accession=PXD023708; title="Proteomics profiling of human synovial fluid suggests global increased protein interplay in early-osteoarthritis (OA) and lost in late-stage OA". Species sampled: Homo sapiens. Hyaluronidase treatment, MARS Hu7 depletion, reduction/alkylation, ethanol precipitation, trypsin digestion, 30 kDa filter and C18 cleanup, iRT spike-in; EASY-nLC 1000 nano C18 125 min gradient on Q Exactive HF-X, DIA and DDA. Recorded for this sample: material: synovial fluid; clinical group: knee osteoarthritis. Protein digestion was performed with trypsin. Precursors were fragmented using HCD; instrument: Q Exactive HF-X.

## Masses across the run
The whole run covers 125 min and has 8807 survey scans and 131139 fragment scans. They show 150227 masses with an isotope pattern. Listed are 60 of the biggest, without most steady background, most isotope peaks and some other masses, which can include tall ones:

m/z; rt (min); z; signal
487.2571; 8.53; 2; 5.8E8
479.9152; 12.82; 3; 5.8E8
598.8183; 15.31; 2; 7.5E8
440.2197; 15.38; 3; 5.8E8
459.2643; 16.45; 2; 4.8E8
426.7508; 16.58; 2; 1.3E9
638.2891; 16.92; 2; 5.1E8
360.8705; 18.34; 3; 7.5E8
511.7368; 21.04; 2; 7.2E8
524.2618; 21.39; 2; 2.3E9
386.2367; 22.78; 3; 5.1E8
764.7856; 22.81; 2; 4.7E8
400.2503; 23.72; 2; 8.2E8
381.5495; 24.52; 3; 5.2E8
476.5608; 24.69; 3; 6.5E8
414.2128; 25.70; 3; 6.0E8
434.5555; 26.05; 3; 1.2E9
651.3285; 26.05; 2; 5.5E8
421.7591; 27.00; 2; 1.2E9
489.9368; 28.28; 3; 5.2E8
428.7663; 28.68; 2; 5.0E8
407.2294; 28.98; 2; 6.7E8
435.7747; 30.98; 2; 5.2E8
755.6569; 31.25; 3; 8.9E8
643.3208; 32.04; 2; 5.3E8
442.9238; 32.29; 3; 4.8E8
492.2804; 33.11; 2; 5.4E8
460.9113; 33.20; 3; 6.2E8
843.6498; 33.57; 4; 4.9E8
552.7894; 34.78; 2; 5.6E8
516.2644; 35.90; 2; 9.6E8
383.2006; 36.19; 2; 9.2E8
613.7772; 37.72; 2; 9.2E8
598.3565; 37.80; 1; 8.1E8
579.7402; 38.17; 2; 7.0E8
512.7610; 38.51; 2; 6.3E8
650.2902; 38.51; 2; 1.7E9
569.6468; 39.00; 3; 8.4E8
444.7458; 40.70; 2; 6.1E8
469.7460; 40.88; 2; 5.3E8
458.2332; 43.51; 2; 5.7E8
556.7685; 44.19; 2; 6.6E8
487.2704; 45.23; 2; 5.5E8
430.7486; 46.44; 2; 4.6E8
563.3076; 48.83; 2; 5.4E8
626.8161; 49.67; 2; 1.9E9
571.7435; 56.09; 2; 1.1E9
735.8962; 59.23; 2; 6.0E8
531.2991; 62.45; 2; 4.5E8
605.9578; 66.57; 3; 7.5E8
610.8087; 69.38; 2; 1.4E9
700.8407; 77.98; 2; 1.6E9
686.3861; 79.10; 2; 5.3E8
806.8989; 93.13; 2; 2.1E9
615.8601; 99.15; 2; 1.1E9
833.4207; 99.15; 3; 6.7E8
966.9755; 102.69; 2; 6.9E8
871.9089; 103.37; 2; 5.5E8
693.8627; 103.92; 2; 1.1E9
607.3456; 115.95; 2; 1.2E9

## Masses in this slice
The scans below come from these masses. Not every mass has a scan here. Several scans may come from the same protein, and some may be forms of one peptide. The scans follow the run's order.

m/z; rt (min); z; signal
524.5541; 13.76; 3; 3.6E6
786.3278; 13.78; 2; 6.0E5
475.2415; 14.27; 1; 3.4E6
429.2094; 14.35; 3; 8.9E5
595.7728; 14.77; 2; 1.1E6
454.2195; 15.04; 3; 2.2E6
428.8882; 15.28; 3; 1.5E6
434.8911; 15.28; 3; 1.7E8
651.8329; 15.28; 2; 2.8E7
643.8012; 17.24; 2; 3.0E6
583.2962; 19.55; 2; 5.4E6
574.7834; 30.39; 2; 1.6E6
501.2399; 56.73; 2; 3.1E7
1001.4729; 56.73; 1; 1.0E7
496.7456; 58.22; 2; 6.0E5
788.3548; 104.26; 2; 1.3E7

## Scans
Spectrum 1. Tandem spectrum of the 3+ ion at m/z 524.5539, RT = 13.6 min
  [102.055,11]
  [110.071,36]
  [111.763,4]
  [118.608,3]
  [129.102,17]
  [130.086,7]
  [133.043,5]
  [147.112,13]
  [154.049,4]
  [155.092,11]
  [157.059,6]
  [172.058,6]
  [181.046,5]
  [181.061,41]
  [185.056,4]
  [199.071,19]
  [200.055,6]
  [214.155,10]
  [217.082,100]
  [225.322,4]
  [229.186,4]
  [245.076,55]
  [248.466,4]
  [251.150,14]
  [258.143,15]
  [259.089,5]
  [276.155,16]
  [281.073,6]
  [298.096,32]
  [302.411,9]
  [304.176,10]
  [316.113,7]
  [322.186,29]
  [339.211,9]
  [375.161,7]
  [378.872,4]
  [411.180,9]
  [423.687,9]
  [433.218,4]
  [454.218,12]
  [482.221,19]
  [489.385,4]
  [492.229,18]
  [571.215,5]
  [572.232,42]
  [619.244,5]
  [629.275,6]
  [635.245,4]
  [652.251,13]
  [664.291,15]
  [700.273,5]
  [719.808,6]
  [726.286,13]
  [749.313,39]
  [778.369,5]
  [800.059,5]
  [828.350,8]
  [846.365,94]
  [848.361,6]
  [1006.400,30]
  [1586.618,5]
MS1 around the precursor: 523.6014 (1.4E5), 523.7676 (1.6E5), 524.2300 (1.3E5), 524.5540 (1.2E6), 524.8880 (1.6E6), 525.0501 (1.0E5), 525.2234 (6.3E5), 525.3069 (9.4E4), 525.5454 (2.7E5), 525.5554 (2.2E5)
Assigned peaks: 147.112 y1; 276.155 y2; 492.229 y4; 749.313 y6; 375.161 y6^2; 846.365 y7; 423.687 y7^2; 1006.400 y8; 572.232 y9^2; 664.291 y11^2; 245.076 b2; 316.113 b3; 726.286 b6; 129.102 y1-H2O; 130.086 y1-NH3; 258.143 y2-H2O; 828.350 y7-H2O; 719.808 y12-H2O^2; 217.082 a2; 251.150 int(IH); 298.096 int(HC[Carbamidomethyl]); 322.186 int(AIH); 411.180 int(IHC[Carbamidomethyl]); 482.221 int(AIHC[Carbamidomethyl]); 571.215 int(PPC[Carbamidomethyl]SE); 102.055 immonium E; 110.071 immonium H; 133.043 immonium C(cam)
Proposed sequence: DEAIHC[Carbamidomethyl]PPC[Carbamidomethyl]SEEK, probability 0.99
From: Insulin-like growth factor-binding protein 4 (IGFBP4, P22692)

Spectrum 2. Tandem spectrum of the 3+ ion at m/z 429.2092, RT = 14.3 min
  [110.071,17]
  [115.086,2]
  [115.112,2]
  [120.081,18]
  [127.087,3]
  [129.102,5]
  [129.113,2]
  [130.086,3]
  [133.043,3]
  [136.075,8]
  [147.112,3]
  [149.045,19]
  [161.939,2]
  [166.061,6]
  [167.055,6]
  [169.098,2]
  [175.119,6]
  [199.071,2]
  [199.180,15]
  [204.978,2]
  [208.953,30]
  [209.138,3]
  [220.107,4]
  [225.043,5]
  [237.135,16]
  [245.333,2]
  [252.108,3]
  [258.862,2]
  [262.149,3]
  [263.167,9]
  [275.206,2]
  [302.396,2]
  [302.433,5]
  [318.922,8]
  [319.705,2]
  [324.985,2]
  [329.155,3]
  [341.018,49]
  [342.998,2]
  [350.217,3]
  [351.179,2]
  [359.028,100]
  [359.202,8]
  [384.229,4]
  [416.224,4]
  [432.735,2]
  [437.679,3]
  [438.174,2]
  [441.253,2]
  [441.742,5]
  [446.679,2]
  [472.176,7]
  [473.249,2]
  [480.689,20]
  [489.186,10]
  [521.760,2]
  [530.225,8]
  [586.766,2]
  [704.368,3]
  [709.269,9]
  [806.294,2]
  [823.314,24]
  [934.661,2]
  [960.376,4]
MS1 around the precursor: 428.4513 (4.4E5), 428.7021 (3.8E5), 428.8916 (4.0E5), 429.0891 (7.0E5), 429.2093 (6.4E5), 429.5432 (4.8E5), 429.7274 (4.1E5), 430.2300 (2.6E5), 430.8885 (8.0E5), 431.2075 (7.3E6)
Assigned peaks: 175.119 y1; 329.155 y3; 489.186 y4; 709.269 y6; 823.314 y7; 960.376 y8; 480.689 y8^2; 530.225 y9^2; 586.766 y10^2; 806.294 y7-NH3; 472.176 y8-NH3^2; 199.180 a2; 350.217 int(IVH); 351.179 int(VHN); 110.071 immonium H; 129.113 immonium R; 133.043 immonium C(cam); 136.075 immonium Y
Proposed sequence: LIVHNGYC[Carbamidomethyl]D[Dehydrated]GR, probability 0.90
From: Retinol-binding protein 4 (RBP4, P02753)

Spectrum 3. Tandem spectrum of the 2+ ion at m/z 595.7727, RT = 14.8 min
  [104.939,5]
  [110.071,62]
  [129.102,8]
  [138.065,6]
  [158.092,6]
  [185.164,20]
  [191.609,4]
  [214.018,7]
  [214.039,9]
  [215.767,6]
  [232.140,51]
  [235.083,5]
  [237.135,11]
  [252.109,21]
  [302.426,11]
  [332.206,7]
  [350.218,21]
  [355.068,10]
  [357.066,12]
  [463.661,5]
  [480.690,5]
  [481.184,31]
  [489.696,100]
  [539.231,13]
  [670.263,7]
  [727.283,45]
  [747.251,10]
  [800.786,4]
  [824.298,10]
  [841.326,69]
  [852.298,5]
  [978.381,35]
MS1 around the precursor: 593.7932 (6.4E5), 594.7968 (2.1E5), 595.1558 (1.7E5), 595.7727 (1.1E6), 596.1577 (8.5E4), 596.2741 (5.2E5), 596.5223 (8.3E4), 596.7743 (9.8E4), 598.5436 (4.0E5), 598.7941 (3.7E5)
Assigned peaks: 232.140 y2; 670.263 y5; 727.283 y6; 841.326 y7; 978.381 y8; 489.696 y8^2; 539.231 y9^2; 350.218 b3; 158.092 y1-NH3; 824.298 y7-NH3; 480.690 y8-H2O^2; 481.184 y8-NH3^2; 332.206 b3-H2O; 185.164 a2; 237.135 int(VH); 252.109 int(HN); 110.071 immonium H
Proposed sequence: IVHNGYC[Carbamidomethyl]DGR, probability 0.99
From: Retinol-binding protein 4 (RBP4, P02753)

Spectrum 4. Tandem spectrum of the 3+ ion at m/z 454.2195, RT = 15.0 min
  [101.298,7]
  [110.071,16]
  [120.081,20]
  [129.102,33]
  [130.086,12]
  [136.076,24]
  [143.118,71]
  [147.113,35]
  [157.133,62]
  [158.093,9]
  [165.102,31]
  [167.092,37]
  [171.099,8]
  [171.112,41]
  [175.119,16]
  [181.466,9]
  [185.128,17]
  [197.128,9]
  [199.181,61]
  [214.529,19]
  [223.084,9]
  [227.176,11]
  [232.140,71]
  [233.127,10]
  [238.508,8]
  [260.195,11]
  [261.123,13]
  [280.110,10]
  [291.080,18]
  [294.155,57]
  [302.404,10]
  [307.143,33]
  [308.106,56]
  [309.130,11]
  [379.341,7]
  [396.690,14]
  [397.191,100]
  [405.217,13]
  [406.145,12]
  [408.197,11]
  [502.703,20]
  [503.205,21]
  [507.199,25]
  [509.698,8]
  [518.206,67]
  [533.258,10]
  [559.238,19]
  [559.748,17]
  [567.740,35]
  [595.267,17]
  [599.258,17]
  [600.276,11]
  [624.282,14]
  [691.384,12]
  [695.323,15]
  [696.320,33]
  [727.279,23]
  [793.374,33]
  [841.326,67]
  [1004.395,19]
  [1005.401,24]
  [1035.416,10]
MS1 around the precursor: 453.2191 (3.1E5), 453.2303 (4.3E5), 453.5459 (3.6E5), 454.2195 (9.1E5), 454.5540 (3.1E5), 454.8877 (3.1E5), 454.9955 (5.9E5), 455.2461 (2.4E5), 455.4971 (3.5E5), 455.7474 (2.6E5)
Against scan 2, the neutral mass is about 75.03 Da heavier. Recurring here: that scan's y1. Moved by the same mass, divided by the ion's charge: scan 2's y8 to 1035.416, y8^2 to 518.206, y9^2 to 567.740, y10^2 to 624.282.
Assigned peaks: 175.119 y1; 232.140 y2; 507.199 y4; 727.279 y6; 841.326 y7; 1035.416 y8; 518.206 y8^2; 567.740 y9^2; 624.282 y10^2; 227.176 b2; 691.384 b6; 158.093 y1-NH3; 509.698 y8-NH3^2; 199.181 a2; 408.197 int(VH[Carbamidomethyl]N); 110.071 immonium H; 136.076 immonium Y
Proposed sequence: LIVH[Carbamidomethyl]NGYC[Carbamidomethyl]DGR, probability 0.90
From: Retinol-binding protein 4 (RBP4, P02753)

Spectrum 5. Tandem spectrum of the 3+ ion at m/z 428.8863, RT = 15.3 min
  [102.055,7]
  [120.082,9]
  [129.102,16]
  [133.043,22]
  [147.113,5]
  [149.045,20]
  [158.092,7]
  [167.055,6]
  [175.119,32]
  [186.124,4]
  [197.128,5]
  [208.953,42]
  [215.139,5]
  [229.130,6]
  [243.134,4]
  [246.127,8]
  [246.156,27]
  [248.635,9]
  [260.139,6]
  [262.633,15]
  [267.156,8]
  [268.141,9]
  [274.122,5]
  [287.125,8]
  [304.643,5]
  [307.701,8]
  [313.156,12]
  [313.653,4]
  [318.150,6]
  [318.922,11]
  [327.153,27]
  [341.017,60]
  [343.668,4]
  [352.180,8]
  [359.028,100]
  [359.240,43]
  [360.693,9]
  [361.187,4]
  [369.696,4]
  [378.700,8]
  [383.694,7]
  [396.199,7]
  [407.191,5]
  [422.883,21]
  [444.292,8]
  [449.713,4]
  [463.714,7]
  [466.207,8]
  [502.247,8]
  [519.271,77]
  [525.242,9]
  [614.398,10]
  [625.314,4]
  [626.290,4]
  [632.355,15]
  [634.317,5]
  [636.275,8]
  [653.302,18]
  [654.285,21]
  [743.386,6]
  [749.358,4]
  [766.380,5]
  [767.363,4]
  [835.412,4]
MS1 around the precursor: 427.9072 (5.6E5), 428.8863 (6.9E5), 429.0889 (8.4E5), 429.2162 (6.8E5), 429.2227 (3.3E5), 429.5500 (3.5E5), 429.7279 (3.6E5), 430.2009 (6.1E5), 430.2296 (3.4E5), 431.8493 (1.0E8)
Assigned peaks: 175.119 y1; 246.156 y2; 359.240 y3; 519.271 y4; 260.139 y4^2; 632.355 y5; 743.386 y6; 653.302 b5; 327.153 b5^2; 766.380 b6; 383.694 b6^2; 463.714 b7^2; 158.092 y1-NH3; 229.130 y2-NH3; 502.247 y4-NH3; 267.156 b2-H2O; 268.141 b2-NH3; 396.199 b3-NH3; 525.242 b4-NH3; 262.633 b4-H2O^2; 636.275 b5-NH3; 318.150 b5-H2O^2; 749.358 b6-NH3; 422.883 parent-H2O^3; 246.127 int(LC[Carbamidomethyl]-CO); 274.122 int(LC[Carbamidomethyl]); 102.055 immonium E; 133.043 immonium C(cam)
Proposed sequence: QRQEE[Dehydrated]LC[Carbamidomethyl]LAR, probability 0.75; else QRQE[Dehydrated]ELC[Carbamidomethyl]LAR, probability 0.15
Localization is not certain.
From: Retinol-binding protein 4 (RBP4, P02753)

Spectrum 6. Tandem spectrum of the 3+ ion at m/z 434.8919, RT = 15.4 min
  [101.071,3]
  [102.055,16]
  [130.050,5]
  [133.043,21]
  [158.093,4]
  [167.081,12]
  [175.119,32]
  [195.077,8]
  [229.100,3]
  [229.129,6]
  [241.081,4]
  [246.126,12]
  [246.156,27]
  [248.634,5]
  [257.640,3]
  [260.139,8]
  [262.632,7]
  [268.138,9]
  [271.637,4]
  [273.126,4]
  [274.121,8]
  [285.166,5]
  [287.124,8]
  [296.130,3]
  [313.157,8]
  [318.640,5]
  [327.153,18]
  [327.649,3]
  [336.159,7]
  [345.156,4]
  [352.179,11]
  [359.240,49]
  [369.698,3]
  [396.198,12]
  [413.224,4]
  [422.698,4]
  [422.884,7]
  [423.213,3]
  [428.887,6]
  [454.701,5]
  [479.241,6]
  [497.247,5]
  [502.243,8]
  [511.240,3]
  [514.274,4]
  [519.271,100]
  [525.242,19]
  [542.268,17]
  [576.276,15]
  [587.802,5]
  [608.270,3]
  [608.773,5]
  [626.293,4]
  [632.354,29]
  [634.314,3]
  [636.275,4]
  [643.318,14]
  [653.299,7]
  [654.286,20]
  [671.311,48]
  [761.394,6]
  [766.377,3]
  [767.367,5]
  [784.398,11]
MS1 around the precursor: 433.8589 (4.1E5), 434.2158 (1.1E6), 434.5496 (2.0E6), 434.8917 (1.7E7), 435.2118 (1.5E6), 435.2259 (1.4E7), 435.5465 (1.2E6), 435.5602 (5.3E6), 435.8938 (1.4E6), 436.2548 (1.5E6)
Assigned peaks: 175.119 y1; 246.156 y2; 359.240 y3; 519.271 y4; 260.139 y4^2; 632.354 y5; 761.394 y6; 587.802 y9^2; 285.166 b2; 413.224 b3; 542.268 b4; 271.637 b4^2; 671.311 b5; 336.159 b5^2; 784.398 b6; 158.093 y1-NH3; 229.129 y2-NH3; 502.243 y4-NH3; 268.138 b2-NH3; 396.198 b3-NH3; 525.242 b4-NH3; 262.632 b4-H2O^2; 653.299 b5-H2O; 654.286 b5-NH3; 327.153 b5-H2O^2; 327.649 b5-NH3^2; 766.377 b6-H2O; 767.367 b6-NH3; 101.071 a1; 514.274 a4; 643.318 a5; 428.887 parent-H2O^3; 246.126 int(LC[Carbamidomethyl]-CO); 274.121 int(LC[Carbamidomethyl]); 345.156 int(C[Carbamidomethyl]LA); 102.055 immonium E; 133.043 immonium C(cam)
Proposed sequence: QRQEELC[Carbamidomethyl]LAR, probability 0.99
From: Retinol-binding protein 4 (RBP4, P02753)

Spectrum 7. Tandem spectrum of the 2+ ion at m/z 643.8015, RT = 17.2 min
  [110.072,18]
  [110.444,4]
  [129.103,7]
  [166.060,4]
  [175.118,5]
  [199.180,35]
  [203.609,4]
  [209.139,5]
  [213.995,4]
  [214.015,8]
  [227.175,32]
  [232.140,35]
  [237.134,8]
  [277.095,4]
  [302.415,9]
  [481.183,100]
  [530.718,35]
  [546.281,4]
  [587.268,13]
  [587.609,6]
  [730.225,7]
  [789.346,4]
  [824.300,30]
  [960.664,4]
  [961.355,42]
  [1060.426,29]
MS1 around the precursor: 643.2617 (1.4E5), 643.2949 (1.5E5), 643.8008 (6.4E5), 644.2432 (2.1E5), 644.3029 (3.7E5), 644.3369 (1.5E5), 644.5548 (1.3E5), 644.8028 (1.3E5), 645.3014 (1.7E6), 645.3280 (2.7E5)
Relative to scan 4, this peptide measures about 74.05 Da lighter. Recurring here: scan 4's b2, y1 and y2. Moved by the same mass, divided by the ion's charge: that scan's y8 to 961.355, y8^2 to 481.183, y9^2 to 530.718.
Assigned peaks: 175.118 y1; 232.140 y2; 824.300 y7; 961.355 y8; 481.183 y8^2; 1060.426 y9; 530.718 y9^2; 227.175 b2; 199.180 a2; 209.139 int(VH-CO); 237.134 int(VH); 110.072 immonium H
Proposed sequence: LIVHN[Ammonia-loss]GYC[Carbamidomethyl]DGR, probability 0.70; else other, probability 0.30
From: Retinol-binding protein 4 (RBP4, P02753), if the peptide is right

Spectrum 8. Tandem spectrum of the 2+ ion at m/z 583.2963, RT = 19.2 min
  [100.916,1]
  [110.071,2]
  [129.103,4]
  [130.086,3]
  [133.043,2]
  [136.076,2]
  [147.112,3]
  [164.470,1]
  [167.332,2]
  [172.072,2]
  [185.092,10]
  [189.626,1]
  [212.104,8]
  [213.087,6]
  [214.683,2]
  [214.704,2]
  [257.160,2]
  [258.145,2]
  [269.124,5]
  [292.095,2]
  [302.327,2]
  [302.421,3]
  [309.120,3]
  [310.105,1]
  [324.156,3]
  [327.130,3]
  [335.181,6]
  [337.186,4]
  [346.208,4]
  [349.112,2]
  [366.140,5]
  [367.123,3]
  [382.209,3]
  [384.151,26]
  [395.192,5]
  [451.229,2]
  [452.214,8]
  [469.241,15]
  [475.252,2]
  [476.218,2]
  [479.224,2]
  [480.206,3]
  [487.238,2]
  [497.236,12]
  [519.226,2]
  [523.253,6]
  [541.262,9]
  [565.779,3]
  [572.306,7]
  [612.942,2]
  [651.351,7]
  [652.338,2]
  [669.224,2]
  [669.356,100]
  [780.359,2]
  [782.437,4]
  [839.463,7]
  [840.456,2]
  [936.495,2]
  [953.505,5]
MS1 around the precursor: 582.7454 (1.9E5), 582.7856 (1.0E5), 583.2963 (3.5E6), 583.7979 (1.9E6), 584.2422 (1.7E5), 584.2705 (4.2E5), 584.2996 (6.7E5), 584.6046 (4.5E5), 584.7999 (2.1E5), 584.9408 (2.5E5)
Assigned peaks: 147.112 y1; 346.208 y3; 475.252 y4; 572.306 y5; 669.356 y6; 335.181 y6^2; 782.437 y7; 839.463 y8; 953.505 y9; 213.087 b2; 327.130 b3; 384.151 b4; 497.236 b5; 129.103 y1-H2O; 130.086 y1-NH3; 257.160 y2-H2O; 258.145 y2-NH3; 651.351 y6-H2O; 309.120 b3-H2O; 310.105 b3-NH3; 366.140 b4-H2O; 367.123 b4-NH3; 479.224 b5-H2O; 480.206 b5-NH3; 185.092 a2; 469.241 a5; 172.072 int(NG); 212.104 int(PN); 269.124 int(PNG); 324.156 int(PPE); 382.209 int(PNGL); 395.192 int(PPEA); 523.253 int(PPEAQ)
Proposed sequence: DPNGLPPEAQK, probability 0.99
From: Retinol-binding protein 4 (RBP4, P02753)

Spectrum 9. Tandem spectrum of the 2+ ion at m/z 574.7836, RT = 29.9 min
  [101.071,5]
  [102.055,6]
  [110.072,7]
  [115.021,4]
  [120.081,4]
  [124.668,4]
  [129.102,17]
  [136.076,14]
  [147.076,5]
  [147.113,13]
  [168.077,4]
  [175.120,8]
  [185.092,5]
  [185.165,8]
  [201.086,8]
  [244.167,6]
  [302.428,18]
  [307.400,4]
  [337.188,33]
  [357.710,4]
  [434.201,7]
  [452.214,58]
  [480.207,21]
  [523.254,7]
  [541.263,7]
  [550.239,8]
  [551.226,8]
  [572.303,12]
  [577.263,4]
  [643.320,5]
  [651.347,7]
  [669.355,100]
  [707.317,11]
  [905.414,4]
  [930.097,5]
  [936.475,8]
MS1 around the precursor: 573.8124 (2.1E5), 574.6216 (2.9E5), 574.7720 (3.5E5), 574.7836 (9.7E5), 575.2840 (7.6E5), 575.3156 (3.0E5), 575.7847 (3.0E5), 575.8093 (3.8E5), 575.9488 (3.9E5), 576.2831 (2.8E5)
Assigned peaks: 147.113 y1; 572.303 y5; 669.355 y6; 936.475 y9; 480.207 b5; 577.263 b6; 129.102 y1-H2O; 651.347 y6-H2O; 185.092 a2; 452.214 a5; 523.254 int(PPEAQ); 101.071 immonium Q; 102.055 immonium E
Proposed sequence: DPN[Ammonia-loss]GLPPEAQK, probability 0.35; else other, probability 0.65
From: Retinol-binding protein 4 (RBP4, P02753), if the peptide is right

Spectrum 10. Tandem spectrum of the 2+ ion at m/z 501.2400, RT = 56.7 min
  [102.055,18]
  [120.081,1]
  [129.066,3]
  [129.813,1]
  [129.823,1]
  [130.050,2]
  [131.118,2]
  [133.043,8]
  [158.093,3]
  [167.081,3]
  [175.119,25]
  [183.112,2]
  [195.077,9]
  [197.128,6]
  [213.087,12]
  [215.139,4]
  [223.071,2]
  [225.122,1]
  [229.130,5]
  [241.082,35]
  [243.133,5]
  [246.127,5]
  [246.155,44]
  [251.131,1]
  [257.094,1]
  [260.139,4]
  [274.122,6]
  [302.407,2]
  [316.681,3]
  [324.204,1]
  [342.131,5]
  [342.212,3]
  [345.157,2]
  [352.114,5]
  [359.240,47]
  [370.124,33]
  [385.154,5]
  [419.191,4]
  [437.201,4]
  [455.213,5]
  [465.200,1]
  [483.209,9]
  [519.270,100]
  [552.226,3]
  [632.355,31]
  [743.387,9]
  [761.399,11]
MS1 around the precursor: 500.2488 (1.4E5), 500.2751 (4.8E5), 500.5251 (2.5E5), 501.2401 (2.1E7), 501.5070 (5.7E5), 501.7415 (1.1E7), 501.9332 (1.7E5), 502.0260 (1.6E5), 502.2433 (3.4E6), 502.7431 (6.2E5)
Against scan 6, the neutral mass is about 301.19 Da lighter. The peaks in common include that scan's y1, y2, y3, y4, y4^2, y5 and y6. Moved by the same mass: scan 6's b4 to 241.082 (b2 here), b5 to 370.124 (b3 here), b6 to 483.209 (b4 here).
Assigned peaks: 175.119 y1; 246.155 y2; 359.240 y3; 519.270 y4; 260.139 y4^2; 632.355 y5; 316.681 y5^2; 761.399 y6; 241.082 b2; 370.124 b3; 483.209 b4; 158.093 y1-NH3; 229.130 y2-NH3; 342.212 y3-NH3; 743.387 y6-H2O; 223.071 b2-H2O; 352.114 b3-H2O; 465.200 b4-H2O; 213.087 a2; 342.131 a3; 455.213 a4; 215.139 int(EL-CO); 225.122 int(EL-H2O); 243.133 int(EL); 246.127 int(LC[Carbamidomethyl]-CO); 274.122 int(LC[Carbamidomethyl]); 345.157 int(C[Carbamidomethyl]LA); 102.055 immonium E; 133.043 immonium C(cam)
Proposed sequence: [Gln->pyro-Glu]-QEELC[Carbamidomethyl]LAR, probability 0.99
From: Retinol-binding protein 4 (RBP4, P02753)

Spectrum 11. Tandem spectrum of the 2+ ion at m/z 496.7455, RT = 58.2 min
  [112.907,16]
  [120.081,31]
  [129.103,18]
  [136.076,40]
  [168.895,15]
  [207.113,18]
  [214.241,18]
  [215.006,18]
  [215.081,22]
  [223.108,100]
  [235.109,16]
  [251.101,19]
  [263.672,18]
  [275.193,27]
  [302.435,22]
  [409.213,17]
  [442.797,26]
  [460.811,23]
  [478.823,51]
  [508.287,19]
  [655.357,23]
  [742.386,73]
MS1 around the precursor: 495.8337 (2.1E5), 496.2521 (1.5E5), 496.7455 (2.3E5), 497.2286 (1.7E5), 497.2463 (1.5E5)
Assigned peaks: 409.213 y3; 508.287 y4; 655.357 y5; 742.386 y6; 251.101 b2; 223.108 a2; 207.113 int(SF-CO); 235.109 int(SF); 120.081 immonium F; 136.076 immonium Y
Proposed sequence: SYSFVFSR, probability 0.99
From: Retinol-binding protein 4 (RBP4, P02753)

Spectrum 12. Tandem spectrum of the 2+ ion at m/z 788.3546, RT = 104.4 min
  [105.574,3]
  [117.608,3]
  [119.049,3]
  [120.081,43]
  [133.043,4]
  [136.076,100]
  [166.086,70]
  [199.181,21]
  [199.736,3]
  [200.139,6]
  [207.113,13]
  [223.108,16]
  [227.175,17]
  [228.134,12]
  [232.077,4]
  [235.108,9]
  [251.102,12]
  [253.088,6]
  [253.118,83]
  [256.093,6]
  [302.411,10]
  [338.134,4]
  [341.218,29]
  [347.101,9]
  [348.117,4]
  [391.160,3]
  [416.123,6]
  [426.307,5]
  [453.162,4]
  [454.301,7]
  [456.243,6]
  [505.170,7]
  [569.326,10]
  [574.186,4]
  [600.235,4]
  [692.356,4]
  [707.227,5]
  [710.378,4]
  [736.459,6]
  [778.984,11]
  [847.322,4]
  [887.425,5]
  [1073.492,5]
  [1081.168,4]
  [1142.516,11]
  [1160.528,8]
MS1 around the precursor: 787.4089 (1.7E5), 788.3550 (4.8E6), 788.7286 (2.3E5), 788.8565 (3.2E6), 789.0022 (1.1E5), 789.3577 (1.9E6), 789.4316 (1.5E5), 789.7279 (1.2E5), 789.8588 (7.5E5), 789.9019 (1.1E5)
Assigned peaks: 166.086 y1; 253.118 y2; 227.175 b2; 341.218 b3; 454.301 b4; 569.326 b5; 887.425 b8; 1073.492 b10; 1160.528 b11; 235.108 y2-H2O; 600.235 y5-H2O; 710.378 b7-NH3; 1142.516 b11-H2O; 199.181 a2; 426.307 a4; 200.139 int(LN-CO); 223.108 int(SY-CO); 228.134 int(LN); 251.102 int(SY); 338.134 int(SYS); 347.101 int(C[Carbamidomethyl]AD); 453.162 int(DSYS); 456.243 int(LNLD); 120.081 immonium F; 133.043 immonium C(cam); 136.076 immonium Y
Proposed sequence: LLNLDGTC[Carbamidomethyl]ADSYSF, probability 0.99
From: Retinol-binding protein 4 (RBP4, P02753)

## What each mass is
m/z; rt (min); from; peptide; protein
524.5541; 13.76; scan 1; DEAIHC[Carbamidomethyl]PPC[Carbamidomethyl]SEEK; IGFBP4
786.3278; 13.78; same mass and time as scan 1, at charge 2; DEAIHC[Carbamidomethyl]PPC[Carbamidomethyl]SEEK; IGFBP4
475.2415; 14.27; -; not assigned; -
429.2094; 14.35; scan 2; LIVHNGYC[Carbamidomethyl]D[Dehydrated]GR; RBP4
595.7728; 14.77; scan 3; IVHNGYC[Carbamidomethyl]DGR; RBP4
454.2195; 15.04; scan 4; LIVH[Carbamidomethyl]NGYC[Carbamidomethyl]DGR; RBP4
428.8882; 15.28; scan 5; QRQEE[Dehydrated]LC[Carbamidomethyl]LAR (site uncertain); RBP4
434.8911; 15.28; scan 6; QRQEELC[Carbamidomethyl]LAR; RBP4
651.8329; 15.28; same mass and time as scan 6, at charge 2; QRQEELC[Carbamidomethyl]LAR; RBP4
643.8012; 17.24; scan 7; LIVHN[Ammonia-loss]GYC[Carbamidomethyl]DGR (uncertain); RBP4, if the peptide is right
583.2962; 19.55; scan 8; DPNGLPPEAQK; RBP4
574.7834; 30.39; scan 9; DPN[Ammonia-loss]GLPPEAQK (only a guess); RBP4, if the peptide is right
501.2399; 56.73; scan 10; [Gln->pyro-Glu]-QEELC[Carbamidomethyl]LAR; RBP4
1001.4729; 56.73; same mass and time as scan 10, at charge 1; [Gln->pyro-Glu]-QEELC[Carbamidomethyl]LAR; RBP4
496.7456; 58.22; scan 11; SYSFVFSR; RBP4
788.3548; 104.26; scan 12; LLNLDGTC[Carbamidomethyl]ADSYSF; RBP4

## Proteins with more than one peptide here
- Scans 2, 3, 4, 5, 6, 8, 10, 11 and 12: 7 peptides of Retinol-binding protein 4 (RBP4, P02753). These scans cover residues 140-168, 172-181 and 185-195 of its 201 residues. Scans 7 and 9 may belong here too.